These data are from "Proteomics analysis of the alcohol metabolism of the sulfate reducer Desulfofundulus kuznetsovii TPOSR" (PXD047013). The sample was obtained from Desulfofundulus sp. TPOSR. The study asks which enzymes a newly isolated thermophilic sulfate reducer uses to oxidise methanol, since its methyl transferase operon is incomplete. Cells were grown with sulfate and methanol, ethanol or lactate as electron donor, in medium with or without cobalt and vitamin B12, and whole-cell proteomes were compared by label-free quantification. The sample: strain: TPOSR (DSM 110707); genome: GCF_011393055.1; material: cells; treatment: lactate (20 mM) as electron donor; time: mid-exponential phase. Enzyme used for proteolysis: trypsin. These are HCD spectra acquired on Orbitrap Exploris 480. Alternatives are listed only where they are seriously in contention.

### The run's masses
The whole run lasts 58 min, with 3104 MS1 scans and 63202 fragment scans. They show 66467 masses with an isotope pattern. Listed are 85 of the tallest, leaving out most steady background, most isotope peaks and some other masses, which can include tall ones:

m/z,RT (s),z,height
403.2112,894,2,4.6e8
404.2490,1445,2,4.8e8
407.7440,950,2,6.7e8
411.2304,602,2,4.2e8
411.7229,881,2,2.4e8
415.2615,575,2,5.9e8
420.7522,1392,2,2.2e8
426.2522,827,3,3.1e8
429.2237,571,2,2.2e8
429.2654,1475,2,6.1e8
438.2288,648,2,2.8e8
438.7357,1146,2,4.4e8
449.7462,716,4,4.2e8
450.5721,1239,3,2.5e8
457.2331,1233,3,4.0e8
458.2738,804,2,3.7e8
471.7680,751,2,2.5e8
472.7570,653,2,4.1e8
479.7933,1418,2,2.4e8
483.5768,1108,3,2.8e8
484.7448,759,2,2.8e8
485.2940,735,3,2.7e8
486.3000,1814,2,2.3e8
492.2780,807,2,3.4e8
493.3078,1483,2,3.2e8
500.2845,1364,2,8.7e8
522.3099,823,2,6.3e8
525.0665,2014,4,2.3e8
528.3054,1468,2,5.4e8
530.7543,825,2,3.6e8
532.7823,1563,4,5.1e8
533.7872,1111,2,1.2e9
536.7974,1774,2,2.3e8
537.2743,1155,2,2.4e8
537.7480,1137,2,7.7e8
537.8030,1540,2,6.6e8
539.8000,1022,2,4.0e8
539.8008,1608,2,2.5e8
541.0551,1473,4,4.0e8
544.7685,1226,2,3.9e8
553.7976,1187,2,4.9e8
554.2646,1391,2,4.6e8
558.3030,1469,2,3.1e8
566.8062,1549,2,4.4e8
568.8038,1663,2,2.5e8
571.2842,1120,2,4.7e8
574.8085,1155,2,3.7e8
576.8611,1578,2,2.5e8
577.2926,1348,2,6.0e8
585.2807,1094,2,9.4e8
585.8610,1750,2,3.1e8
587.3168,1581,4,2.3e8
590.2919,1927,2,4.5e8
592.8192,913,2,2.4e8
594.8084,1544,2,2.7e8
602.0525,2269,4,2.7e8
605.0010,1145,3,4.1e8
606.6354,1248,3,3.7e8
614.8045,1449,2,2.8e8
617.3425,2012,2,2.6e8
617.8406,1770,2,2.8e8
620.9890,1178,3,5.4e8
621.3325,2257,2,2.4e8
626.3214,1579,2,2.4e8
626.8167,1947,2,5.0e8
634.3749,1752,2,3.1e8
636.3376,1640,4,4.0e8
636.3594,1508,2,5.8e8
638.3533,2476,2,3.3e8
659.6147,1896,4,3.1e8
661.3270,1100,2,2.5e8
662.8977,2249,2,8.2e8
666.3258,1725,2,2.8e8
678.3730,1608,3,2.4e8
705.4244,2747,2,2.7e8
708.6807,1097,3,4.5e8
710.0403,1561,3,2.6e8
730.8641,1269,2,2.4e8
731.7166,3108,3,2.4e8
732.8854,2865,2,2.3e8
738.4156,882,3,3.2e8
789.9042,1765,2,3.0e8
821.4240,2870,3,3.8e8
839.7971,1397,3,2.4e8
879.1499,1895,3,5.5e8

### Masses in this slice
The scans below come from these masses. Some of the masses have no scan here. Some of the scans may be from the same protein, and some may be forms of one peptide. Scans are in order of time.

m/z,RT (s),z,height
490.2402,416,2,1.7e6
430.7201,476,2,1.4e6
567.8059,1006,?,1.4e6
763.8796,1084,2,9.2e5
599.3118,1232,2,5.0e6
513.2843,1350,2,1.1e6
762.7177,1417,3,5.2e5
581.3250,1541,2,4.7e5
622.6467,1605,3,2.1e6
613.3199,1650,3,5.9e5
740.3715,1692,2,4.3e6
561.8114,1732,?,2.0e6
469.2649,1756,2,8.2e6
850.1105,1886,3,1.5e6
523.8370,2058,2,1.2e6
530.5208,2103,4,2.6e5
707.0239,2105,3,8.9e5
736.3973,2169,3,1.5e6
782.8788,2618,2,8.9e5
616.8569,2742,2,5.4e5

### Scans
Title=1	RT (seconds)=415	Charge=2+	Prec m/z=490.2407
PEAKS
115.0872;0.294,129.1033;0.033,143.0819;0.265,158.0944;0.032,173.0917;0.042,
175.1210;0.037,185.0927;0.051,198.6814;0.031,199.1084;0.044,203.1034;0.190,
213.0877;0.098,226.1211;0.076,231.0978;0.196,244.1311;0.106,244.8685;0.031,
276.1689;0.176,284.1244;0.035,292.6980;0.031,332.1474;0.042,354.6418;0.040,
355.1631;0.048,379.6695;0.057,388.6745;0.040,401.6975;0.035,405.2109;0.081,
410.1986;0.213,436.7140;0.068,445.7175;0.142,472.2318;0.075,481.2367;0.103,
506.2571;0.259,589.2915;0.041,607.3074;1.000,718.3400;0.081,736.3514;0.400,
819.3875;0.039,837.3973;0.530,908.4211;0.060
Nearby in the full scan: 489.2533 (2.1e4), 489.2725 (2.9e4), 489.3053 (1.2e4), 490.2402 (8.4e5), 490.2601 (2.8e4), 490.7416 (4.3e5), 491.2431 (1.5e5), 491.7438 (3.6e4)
Interpretation: AATETTETR (99%)
Matched peaks: 115.0872 a2, 143.0819 b2, 158.0944 y1-NH3, 173.0917 int(AT), 175.1210 y1, 185.0927 int(TT-H2O), 203.1034 int(TT), 213.0877 int(TE-H2O), 226.1211 b3-H2O, 231.0978 int(TE), 244.1311 b3, 276.1689 y2, 332.1474 int(TET), 355.1631 b4-H2O, 405.2109 y3, 410.1986 y7-H2O 2+, 445.7175 y8-H2O 2+, 481.2367 precursor-H2O 2+, 506.2571 y4, 589.2915 y5-H2O, 607.3074 y5, 718.3400 y6-H2O, 736.3514 y6, 819.3875 y7-H2O, 837.3973 y7, 908.4211 y8

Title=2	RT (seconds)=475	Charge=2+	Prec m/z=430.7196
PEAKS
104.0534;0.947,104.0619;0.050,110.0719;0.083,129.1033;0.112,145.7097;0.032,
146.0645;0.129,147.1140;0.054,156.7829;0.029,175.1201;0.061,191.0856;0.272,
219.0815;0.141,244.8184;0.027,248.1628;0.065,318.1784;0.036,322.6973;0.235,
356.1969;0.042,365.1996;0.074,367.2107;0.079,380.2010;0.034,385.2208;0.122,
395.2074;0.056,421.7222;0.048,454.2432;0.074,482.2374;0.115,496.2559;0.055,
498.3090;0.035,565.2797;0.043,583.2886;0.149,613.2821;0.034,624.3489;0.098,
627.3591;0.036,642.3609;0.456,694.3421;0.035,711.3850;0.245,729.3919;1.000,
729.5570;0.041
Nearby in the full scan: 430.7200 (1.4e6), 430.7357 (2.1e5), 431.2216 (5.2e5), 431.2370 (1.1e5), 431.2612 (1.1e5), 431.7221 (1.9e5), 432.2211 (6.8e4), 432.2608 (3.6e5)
Interpretation: MSGSLHTK (99%)
Matched peaks: 104.0534 imm. M, 110.0719 imm. H, 129.1033 y1-H2O, 147.1140 y1, 191.0856 a2, 219.0815 b2, 248.1628 y2, 356.1969 y7-H2O 2+, 365.1996 y7 2+, 367.2107 y3-H2O, 385.2208 y3, 395.2074 int(GSLH), 421.7222 precursor-H2O 2+, 498.3090 y4, 613.2821 b6, 624.3489 y6-H2O, 642.3609 y6, 711.3850 y7-H2O, 729.3919 y7

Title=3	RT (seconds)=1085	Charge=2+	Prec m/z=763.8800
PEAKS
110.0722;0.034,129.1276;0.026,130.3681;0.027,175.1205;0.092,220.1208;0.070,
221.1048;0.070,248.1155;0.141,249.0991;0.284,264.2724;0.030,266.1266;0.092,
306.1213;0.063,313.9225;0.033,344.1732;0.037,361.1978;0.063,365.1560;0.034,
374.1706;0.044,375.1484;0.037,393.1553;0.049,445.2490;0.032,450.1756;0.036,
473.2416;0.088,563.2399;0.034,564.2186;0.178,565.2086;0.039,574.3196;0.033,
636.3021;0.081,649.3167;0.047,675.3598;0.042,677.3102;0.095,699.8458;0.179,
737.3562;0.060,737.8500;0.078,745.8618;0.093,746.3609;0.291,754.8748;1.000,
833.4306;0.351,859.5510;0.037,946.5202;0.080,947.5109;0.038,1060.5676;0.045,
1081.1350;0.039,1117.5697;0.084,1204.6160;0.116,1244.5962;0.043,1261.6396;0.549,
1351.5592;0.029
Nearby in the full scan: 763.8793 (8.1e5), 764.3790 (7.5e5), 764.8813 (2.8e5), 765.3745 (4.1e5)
Interpretation: QHGSGNIGTTNVWR (99%)
Matched peaks: 110.0722 imm. H, 175.1205 y1, 248.1155 b2-H2O, 249.0991 b2-NH3, 266.1266 b2, 306.1213 b3-NH3, 344.1732 y2-NH3, 361.1978 y2, 374.1706 int(GTTN), 393.1553 b4-NH3, 450.1756 b5-NH3, 563.2399 b6-H2O, 564.2186 b6-NH3, 574.3196 y4, 675.3598 y5, 677.3102 b7-NH3, 699.8458 y13 2+, 754.8748 precursor-H2O 2+, 833.4306 y7, 946.5202 y8, 1060.5676 y9, 1117.5697 y10, 1204.6160 y11, 1244.5962 y12-NH3, 1261.6396 y12

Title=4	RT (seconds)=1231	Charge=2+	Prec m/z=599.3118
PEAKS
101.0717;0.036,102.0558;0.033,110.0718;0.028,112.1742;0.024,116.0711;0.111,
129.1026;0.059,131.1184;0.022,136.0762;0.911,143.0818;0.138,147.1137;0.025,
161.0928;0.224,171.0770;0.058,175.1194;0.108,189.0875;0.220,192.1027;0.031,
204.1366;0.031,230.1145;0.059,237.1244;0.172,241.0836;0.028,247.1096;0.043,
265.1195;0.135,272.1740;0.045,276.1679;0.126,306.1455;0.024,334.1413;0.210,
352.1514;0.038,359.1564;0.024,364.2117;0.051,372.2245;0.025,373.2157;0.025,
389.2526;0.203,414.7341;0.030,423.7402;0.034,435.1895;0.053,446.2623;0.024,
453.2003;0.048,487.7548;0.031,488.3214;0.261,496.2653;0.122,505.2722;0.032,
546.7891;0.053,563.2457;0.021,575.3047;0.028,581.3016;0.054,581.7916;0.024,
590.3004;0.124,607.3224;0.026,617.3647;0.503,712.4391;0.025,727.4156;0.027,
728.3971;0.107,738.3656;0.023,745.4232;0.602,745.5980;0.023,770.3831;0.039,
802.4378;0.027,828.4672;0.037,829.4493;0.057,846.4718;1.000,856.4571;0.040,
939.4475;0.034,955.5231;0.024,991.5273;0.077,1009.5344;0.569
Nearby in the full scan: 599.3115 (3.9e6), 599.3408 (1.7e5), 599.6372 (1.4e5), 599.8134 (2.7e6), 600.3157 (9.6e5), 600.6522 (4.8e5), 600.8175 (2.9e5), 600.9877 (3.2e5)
Interpretation: STYTQEVLTR (99%)
Matched peaks: 101.0717 imm. Q, 102.0558 imm. E, 136.0762 imm. Y, 161.0928 a2, 171.0770 b2-H2O, 175.1194 y1, 189.0875 b2, 230.1145 int(TQ), 237.1244 int(TY-CO), 247.1096 int(TY-H2O), 265.1195 int(TY), 276.1679 y2, 334.1413 b3-H2O, 352.1514 b3, 359.1564 int(TQE), 364.2117 y6-H2O 2+, 372.2245 y3-NH3, 373.2157 y6 2+, 389.2526 y3, 414.7341 y7-H2O 2+, 423.7402 y7 2+, 435.1895 b4-H2O, 453.2003 b4, 488.3214 y4, 496.2653 y8-H2O 2+, 505.2722 y8 2+, 546.7891 y9-H2O 2+, 563.2457 b5-H2O, 590.3004 precursor-H2O 2+, 617.3647 y5, 727.4156 y6-H2O, 728.3971 y6-NH3, 745.4232 y6, 828.4672 y7-H2O, 829.4493 y7-NH3, 846.4718 y7, 991.5273 y8-H2O, 1009.5344 y8

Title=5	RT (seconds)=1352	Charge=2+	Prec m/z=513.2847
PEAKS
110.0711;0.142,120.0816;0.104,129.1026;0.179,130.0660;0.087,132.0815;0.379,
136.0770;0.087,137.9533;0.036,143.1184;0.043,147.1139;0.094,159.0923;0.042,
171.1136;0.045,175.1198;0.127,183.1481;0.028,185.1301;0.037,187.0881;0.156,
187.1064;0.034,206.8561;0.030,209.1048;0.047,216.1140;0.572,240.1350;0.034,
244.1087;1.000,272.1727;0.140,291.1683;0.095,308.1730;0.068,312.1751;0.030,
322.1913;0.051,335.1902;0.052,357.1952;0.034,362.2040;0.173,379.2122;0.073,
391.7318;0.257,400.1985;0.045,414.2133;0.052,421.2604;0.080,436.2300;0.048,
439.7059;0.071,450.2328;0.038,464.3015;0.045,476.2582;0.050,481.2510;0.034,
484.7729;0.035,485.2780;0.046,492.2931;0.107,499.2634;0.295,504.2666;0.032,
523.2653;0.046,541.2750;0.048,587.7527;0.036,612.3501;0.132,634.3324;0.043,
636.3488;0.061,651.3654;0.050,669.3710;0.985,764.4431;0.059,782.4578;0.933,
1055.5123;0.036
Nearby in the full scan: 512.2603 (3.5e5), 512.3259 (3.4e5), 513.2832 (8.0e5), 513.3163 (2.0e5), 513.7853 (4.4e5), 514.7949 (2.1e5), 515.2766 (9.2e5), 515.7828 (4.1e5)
Interpretation: GWLGLHAGSK (99%)
Matched peaks: 110.0711 imm. H, 129.1026 y1-H2O, 143.1184 int(LG-CO), 147.1139 y1, 159.0923 imm. W, 171.1136 int(LG), 209.1048 int(HA), 216.1140 a2, 244.1087 b2, 291.1683 y3, 308.1730 int(GLH), 322.1913 int(LHA), 335.1902 y7 2+, 357.1952 b3, 362.2040 y4, 379.2122 int(GLHA), 391.7318 y8 2+, 414.2133 b4, 421.2604 int(LGLH), 476.2582 y9-NH3 2+, 481.2510 y5-H2O, 484.7729 y9 2+, 499.2634 y5, 612.3501 y6, 651.3654 y7-H2O, 669.3710 y7, 764.4431 y8-H2O, 782.4578 y8

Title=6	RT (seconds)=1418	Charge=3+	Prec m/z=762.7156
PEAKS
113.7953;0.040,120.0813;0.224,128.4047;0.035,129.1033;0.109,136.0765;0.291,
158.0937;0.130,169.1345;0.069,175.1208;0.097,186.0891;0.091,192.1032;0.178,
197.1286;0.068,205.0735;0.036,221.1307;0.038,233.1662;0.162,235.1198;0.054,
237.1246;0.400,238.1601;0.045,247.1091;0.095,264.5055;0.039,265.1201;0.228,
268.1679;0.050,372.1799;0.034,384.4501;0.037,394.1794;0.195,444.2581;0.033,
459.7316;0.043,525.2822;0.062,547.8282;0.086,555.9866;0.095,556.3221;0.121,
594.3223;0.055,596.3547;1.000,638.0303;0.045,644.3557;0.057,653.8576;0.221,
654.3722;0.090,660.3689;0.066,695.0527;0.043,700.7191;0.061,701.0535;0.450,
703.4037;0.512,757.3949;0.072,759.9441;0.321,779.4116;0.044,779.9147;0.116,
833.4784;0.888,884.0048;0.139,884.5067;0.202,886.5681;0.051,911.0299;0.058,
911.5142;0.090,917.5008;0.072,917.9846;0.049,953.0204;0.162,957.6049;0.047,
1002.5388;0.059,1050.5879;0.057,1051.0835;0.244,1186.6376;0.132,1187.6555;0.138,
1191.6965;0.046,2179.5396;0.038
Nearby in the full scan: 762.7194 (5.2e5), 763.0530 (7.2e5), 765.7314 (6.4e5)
Interpretation: unassigned

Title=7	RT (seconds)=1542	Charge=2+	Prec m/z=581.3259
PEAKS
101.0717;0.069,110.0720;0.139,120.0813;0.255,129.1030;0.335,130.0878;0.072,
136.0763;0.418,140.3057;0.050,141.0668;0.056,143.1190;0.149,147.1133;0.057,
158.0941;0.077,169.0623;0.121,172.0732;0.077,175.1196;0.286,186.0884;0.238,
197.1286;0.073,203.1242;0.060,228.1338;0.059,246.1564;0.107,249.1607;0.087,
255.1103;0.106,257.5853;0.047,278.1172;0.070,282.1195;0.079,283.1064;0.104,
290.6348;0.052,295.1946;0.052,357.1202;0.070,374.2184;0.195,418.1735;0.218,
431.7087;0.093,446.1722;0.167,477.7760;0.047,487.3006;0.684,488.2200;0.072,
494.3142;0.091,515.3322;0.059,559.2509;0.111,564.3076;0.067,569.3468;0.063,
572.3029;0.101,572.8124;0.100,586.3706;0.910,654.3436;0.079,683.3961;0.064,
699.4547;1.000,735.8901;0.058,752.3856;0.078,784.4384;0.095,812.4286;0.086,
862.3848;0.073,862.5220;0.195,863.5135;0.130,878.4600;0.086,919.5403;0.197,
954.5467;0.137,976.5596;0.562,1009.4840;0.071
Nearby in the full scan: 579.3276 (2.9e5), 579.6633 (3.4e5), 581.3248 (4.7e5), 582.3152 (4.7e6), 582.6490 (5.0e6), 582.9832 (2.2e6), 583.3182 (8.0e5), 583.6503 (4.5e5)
Interpretation: ANGGYLVLQAR (99%)
Matched peaks: 101.0717 imm. Q, 136.0763 imm. Y, 158.0941 a2, 169.0623 b2-NH3, 172.0732 int(NG), 175.1196 y1, 186.0884 b2, 246.1564 y2, 278.1172 int(GGY), 282.1195 b4-H2O, 283.1064 b4-NH3, 374.2184 y3, 446.1722 b5-NH3, 487.3006 y4, 559.2509 b6-NH3, 569.3468 y5-NH3, 572.8124 precursor-NH3 2+, 586.3706 y5, 699.4547 y6, 862.5220 y7, 919.5403 y8, 976.5596 y9

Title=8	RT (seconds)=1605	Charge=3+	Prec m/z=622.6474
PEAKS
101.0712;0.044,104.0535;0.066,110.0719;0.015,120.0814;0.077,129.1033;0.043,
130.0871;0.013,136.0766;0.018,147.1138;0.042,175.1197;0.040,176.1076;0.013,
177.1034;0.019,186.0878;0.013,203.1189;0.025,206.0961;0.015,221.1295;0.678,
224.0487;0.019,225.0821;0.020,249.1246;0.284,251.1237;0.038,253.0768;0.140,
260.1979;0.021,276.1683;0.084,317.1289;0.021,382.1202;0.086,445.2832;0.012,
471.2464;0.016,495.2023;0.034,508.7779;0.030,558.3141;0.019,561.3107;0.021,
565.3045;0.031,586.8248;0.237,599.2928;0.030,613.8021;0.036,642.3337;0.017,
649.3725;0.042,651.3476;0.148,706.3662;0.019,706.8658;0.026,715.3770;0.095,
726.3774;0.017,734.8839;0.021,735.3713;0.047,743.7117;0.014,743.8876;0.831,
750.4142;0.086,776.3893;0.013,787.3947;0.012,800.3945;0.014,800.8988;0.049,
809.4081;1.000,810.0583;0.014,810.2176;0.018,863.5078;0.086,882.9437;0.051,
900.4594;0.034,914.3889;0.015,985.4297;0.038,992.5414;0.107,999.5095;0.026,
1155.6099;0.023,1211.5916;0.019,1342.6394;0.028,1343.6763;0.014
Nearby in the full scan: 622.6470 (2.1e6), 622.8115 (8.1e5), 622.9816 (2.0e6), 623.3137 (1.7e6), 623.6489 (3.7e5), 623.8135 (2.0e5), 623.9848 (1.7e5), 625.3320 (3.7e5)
Interpretation: TFMGQEGVVNIERETR (99%)
Matched peaks: 101.0712 imm. Q, 104.0535 imm. M, 120.0814 imm. F, 175.1197 y1, 186.0878 int(GQ), 221.1295 a2, 249.1246 b2, 276.1683 y2, 317.1289 int(MGQ), 508.7779 y8 2+, 558.3141 y9 2+, 561.3107 y4, 586.8248 y10 2+, 651.3476 y11 2+, 706.3662 y12-H2O 2+, 706.8658 y12-NH3 2+, 715.3770 y12 2+, 734.8839 y13-H2O 2+, 735.3713 y13-NH3 2+, 743.8876 y13 2+, 800.8988 y14-NH3 2+, 809.4081 y14 2+, 882.9437 y15 2+, 900.4594 y7-NH3, 1155.6099 y10-NH3

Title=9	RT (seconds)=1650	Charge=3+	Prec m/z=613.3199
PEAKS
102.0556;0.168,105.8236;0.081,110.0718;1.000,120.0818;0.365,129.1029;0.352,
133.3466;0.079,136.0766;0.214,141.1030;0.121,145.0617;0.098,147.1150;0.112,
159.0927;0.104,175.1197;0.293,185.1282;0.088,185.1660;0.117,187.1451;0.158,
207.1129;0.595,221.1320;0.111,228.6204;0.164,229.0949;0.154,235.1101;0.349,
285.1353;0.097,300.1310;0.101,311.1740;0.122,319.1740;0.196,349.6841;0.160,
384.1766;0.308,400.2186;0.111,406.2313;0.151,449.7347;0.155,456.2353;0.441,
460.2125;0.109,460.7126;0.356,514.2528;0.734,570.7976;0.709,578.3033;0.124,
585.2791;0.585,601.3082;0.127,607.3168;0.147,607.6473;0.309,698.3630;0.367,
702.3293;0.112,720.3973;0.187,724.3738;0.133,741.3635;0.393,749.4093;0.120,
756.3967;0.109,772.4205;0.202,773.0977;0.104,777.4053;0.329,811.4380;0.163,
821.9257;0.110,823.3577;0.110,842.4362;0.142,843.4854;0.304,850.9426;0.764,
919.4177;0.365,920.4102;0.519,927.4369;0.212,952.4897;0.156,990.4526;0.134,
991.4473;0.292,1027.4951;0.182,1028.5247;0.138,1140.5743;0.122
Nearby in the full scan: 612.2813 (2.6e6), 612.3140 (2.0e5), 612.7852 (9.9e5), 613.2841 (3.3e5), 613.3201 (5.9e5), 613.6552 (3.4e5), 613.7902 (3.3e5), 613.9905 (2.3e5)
Interpretation: HFDRTGLAELIEHGSR (99%)
Matched peaks: 102.0556 imm. E, 110.0718 imm. H, 120.0818 imm. F, 145.0617 int(GS), 175.1197 y1, 185.1282 int(LA), 228.6204 y4 2+, 285.1353 b2, 319.1740 y3, 349.6841 y6 2+, 406.2313 y7 2+, 449.7347 b8 2+, 456.2353 y4, 514.2528 b9 2+, 570.7976 b10 2+, 585.2791 y5, 607.3168 precursor-H2O 3+, 607.6473 precursor-NH3 3+, 698.3630 y6, 777.4053 y14 2+, 811.4380 y7, 842.4362 y15-NH3 2+, 850.9426 y15 2+, 1027.4951 b9, 1140.5743 b10

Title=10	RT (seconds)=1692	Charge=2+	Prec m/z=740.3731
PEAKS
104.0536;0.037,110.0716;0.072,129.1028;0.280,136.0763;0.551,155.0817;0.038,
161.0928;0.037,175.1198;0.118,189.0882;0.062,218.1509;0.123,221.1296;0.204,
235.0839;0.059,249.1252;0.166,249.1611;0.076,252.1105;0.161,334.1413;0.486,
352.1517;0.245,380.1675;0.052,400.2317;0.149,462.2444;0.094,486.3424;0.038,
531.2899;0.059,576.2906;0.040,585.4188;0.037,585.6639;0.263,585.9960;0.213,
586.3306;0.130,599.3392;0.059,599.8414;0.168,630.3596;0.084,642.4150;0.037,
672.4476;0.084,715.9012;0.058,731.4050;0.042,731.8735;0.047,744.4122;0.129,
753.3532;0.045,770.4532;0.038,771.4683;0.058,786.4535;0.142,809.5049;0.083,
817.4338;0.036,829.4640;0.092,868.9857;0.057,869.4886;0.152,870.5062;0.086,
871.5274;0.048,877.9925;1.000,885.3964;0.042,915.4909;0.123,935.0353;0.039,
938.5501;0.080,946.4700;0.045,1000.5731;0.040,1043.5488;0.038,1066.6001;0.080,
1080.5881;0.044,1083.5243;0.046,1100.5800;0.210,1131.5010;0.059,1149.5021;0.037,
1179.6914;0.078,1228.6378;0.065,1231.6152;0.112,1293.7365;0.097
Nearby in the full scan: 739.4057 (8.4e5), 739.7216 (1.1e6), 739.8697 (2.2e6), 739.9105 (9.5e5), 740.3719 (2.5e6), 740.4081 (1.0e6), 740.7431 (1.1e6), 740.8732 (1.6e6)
Interpretation: TFMGQEGVVNIER (99%)
Matched peaks: 104.0536 imm. M, 175.1198 y1, 221.1296 a2, 249.1252 b2, 380.1675 b3, 531.2899 y4, 630.3596 y5, 786.4535 y7, 915.4909 y8, 1043.5488 y9, 1100.5800 y10, 1231.6152 y11

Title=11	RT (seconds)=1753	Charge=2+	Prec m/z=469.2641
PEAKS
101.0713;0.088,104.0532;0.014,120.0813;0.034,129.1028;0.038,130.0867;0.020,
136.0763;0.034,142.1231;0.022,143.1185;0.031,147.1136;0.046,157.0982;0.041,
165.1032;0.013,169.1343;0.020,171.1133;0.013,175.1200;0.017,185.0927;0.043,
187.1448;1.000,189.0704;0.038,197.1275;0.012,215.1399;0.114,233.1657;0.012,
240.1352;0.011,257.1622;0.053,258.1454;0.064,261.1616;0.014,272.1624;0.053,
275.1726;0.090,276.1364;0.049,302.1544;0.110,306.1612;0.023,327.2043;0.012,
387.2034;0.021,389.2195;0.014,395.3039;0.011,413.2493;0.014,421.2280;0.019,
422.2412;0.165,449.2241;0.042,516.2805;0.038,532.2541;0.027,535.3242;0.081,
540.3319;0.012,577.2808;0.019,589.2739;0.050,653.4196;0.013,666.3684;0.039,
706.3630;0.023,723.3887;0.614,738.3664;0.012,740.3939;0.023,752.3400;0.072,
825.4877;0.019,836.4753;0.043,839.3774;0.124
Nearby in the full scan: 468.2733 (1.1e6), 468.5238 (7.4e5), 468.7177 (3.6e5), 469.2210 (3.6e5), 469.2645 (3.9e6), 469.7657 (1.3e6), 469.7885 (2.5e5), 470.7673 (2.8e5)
Interpretation: TLGMIFQK (99%)
Matched peaks: 101.0713 imm. Q, 104.0532 imm. M, 120.0813 imm. F, 129.1028 y1-H2O, 130.0867 y1-NH3, 143.1185 int(LG-CO), 147.1136 y1, 171.1133 int(LG), 187.1448 a2, 189.0704 int(GM), 197.1275 b2-H2O, 215.1399 b2, 233.1657 int(IF-CO), 257.1622 y2-H2O, 258.1454 y2-NH3, 261.1616 int(IF), 272.1624 b3, 275.1726 y2, 276.1364 int(FQ), 302.1544 int(LGM), 389.2195 int(IFQ), 422.2412 y3, 449.2241 int(GMIF), 535.3242 y4, 666.3684 y5, 706.3630 y6-NH3, 723.3887 y6, 836.4753 y7

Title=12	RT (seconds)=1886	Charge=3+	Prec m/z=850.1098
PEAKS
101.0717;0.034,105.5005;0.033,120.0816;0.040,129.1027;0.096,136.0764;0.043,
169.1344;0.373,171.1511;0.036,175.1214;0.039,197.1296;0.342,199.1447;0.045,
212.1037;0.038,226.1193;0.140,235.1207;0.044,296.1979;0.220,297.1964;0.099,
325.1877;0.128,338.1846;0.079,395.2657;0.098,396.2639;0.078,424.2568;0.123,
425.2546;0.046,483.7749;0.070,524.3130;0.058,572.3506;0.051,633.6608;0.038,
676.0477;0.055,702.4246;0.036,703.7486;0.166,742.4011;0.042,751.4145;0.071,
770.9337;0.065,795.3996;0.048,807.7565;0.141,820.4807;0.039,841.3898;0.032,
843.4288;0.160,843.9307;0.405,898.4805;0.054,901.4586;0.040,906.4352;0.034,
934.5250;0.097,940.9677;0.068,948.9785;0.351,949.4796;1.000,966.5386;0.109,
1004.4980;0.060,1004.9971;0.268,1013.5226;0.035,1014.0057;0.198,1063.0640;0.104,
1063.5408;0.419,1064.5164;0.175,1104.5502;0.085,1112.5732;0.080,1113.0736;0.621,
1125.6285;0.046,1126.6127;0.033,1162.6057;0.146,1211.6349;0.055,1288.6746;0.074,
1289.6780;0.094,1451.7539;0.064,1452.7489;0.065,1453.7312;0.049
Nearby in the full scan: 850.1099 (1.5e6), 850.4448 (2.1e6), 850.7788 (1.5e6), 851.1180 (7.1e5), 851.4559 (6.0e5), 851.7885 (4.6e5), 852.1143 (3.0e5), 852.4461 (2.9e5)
Interpretation: GAPVVVEPNPHYYNLFGKVEYR (99%)
Matched peaks: 101.0717 a2, 120.0816 imm. F, 136.0764 imm. Y, 175.1214 y1, 226.1193 b3, 296.1979 int(PVV), 297.1964 a4, 325.1877 b4, 338.1846 y2, 395.2657 int(PVVV), 396.2639 a5, 424.2568 b5, 524.3130 int(PVVVE), 751.4145 y6, 843.4288 y13 2+, 898.4805 y7, 948.9785 y15 2+, 1004.4980 y16-H2O 2+, 1004.9971 y16-NH3 2+, 1112.5732 y18 2+, 1288.6746 y10, 1289.6780 y10 M+1, 1451.7539 y11, 1452.7489 y11 M+1

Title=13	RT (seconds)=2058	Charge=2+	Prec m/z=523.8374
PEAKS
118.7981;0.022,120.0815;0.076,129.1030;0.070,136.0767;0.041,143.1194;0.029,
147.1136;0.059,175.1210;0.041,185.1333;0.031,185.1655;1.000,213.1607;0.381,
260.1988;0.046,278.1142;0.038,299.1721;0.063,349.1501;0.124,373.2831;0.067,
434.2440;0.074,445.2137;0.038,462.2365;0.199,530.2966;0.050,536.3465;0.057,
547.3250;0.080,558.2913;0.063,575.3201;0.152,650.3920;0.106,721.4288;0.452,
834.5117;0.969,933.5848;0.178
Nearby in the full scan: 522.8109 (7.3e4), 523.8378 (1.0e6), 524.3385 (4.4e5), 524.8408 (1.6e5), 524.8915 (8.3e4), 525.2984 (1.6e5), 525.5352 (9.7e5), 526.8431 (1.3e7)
Interpretation: IVIANYLLK (99%)
Matched peaks: 129.1030 y1-H2O, 136.0767 imm. Y, 147.1136 y1, 185.1655 a2, 213.1607 b2, 260.1988 y2, 278.1142 int(NY), 299.1721 int(IAN), 349.1501 int(ANY), 373.2831 y3, 462.2365 int(IANY), 536.3465 y4, 650.3920 y5, 721.4288 y6, 834.5117 y7, 933.5848 y8

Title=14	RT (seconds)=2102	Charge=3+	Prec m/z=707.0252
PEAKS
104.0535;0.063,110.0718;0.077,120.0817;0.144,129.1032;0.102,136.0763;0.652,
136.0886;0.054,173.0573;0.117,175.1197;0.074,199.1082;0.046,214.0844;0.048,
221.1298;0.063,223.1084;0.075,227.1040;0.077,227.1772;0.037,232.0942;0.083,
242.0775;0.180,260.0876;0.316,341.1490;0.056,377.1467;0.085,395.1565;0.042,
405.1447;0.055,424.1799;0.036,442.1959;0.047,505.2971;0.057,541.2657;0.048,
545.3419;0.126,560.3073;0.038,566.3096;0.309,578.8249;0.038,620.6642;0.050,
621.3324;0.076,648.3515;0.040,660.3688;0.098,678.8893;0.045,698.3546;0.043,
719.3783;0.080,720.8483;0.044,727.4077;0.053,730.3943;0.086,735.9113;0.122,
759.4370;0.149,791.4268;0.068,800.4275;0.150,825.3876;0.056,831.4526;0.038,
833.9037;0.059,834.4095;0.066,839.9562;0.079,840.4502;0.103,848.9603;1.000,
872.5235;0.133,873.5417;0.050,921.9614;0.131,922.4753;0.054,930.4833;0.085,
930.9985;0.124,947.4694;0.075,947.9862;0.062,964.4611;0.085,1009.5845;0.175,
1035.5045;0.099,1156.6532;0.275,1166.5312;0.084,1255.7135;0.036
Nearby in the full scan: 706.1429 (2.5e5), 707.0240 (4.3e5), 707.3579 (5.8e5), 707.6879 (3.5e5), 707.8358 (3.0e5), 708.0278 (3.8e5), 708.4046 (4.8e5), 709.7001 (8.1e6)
Interpretation: DGSYPENTVFHLVDEKLR (99%)
Matched peaks: 110.0718 imm. H, 120.0817 imm. F, 136.0763 imm. Y, 173.0573 b2, 175.1197 y1, 199.1082 int(PE-CO), 227.1040 int(PE), 232.0942 a3, 242.0775 b3-H2O, 260.0876 b3, 341.1490 int(PEN), 405.1447 b4-H2O, 442.1959 int(PENT), 505.2971 y8 2+, 541.2657 int(PENTV), 545.3419 y4, 578.8249 y9 2+, 620.6642 y15 3+, 660.3688 y5, 678.8893 y11 2+, 727.4077 y12-NH3 2+, 735.9113 y12 2+, 759.4370 y6, 791.4268 y13-H2O 2+, 800.4275 y13 2+, 839.9562 y14-H2O 2+, 840.4502 y14-NH3 2+, 848.9603 y14 2+, 872.5235 y7, 921.9614 y15-NH3 2+, 930.4833 y15 2+, 964.4611 b17-NH3 2+, 1009.5845 y8, 1156.6532 y9, 1255.7135 y10

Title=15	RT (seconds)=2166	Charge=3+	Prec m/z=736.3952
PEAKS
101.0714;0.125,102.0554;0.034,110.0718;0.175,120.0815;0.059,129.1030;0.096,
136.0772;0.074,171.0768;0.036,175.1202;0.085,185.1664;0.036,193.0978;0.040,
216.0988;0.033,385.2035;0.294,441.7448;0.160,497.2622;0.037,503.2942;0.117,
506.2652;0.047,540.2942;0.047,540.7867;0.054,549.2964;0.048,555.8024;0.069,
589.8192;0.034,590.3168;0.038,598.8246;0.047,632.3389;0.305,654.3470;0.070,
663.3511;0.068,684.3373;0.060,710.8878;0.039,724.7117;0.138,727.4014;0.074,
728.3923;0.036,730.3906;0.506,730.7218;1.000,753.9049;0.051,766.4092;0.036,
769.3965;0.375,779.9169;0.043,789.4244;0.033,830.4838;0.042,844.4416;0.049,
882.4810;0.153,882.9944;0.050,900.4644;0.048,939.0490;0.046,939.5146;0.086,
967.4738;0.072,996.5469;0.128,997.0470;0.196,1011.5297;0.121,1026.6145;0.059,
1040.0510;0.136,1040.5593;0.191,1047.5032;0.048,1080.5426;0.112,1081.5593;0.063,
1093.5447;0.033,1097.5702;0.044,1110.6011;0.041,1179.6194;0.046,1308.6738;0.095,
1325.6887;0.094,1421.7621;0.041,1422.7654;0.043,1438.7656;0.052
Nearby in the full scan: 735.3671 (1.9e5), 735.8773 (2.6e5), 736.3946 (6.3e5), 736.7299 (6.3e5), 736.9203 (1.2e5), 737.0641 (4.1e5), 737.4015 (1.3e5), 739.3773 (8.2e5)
Interpretation: no peptide assigned

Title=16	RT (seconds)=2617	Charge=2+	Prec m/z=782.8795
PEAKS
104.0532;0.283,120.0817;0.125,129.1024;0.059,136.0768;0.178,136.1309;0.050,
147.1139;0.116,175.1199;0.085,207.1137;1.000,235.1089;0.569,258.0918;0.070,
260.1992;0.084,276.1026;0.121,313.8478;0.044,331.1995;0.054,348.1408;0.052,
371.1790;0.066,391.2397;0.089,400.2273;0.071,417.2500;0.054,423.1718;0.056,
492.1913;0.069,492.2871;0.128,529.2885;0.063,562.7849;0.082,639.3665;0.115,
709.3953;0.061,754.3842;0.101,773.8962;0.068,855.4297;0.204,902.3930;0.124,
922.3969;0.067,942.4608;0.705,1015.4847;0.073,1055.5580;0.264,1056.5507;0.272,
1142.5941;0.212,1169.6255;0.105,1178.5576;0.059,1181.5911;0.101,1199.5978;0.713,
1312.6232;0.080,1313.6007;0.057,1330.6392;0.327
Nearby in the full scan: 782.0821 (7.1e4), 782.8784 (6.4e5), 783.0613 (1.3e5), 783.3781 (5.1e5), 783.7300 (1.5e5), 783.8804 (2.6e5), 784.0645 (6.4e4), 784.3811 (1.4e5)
Interpretation: SFMGSLSTDFTMIK (99%)
Matched peaks: 104.0532 imm. M, 120.0817 imm. F, 129.1024 y1-H2O, 147.1139 y1, 207.1137 a2, 235.1089 b2, 258.0918 int(MGS-H2O), 260.1992 y2, 276.1026 int(MGS), 348.1408 b3-H2O, 391.2397 y3, 423.1718 b4, 492.1913 b5-H2O, 492.2871 y4, 562.7849 y10-H2O 2+, 754.3842 y6, 855.4297 y7, 942.4608 y8, 1055.5580 y9, 1142.5941 y10, 1181.5911 y11-H2O, 1199.5978 y11, 1312.6232 y12-H2O, 1313.6007 y12-NH3, 1330.6392 y12

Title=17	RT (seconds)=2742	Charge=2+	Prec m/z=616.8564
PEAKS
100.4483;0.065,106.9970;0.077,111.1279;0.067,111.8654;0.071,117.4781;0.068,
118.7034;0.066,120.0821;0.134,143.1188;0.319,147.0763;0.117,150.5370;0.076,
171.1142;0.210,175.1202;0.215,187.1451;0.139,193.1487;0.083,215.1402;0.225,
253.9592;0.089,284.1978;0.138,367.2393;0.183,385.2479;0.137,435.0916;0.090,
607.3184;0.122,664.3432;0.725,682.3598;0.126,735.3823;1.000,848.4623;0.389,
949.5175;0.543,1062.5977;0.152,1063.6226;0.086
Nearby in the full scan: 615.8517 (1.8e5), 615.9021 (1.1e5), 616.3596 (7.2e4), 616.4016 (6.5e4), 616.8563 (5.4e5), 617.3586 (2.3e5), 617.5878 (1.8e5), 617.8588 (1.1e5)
Interpretation: GILTLAGFLGDR (99%)
Matched peaks: 120.0821 imm. F, 143.1188 a2, 171.1142 b2, 175.1202 y1, 187.1451 int(LT-CO), 215.1402 int(LT), 284.1978 b3, 367.2393 b4-H2O, 385.2479 b4, 607.3184 y5, 664.3432 y6, 735.3823 y7, 848.4623 y8, 949.5175 y9, 1062.5977 y10

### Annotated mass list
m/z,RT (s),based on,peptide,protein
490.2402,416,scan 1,AATETTETR,endopeptidase La (A0A1M6L4L8)
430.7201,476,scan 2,MSGSLHTK,endopeptidase La (A0A1M6L4L8)
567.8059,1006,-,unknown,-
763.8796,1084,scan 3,QHGSGNIGTTNVWR,plsY
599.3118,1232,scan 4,STYTQEVLTR,endopeptidase La (A0A1M6L4L8)
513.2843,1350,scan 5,GWLGLHAGSK,phosphoenolpyruvate carboxykinase (ATP) (A0A1M6G6F9)
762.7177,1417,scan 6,unknown,-
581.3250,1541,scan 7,ANGGYLVLQAR,endopeptidase La (A0A1M6L4L8)
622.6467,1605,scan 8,TFMGQEGVVNIERETR,endopeptidase La (A0A1M6L4L8)
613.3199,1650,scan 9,HFDRTGLAELIEHGSR,endopeptidase La (A0A1M6L4L8)
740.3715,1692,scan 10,TFMGQEGVVNIER,endopeptidase La (A0A1M6L4L8)
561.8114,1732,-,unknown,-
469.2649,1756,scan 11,TLGMIFQK,Ornithine carbamoyltransferase (A0A1M6J1M7)
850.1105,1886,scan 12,GAPVVVEPNPHYYNLFGKVEYR,endopeptidase La (A0A1M6L4L8)
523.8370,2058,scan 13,IVIANYLLK,Acyl-CoA dehydrogenase (A0A1M6LLM1)
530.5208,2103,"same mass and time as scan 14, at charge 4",DGSYPENTVFHLVDEKLR,endopeptidase La (A0A1M6L4L8)
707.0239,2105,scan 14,DGSYPENTVFHLVDEKLR,endopeptidase La (A0A1M6L4L8)
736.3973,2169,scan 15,unknown,-
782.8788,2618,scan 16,SFMGSLSTDFTMIK,endopeptidase La (A0A1M6L4L8)
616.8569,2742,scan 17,GILTLAGFLGDR,endopeptidase La (A0A1M6L4L8)

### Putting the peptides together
- Scans 1, 2, 4, 7, 8, 9, 10, 12, 14, 16 and 17: 11 peptides of endopeptidase La (SAMN02745219_03050, A0A1M6L4L8, Desulfofundulus thermosubterraneus). These scans cover residues 2-10, 77-86, 327-362, 369-379, 486-501, 602-637 and 776-793 of its 814 residues.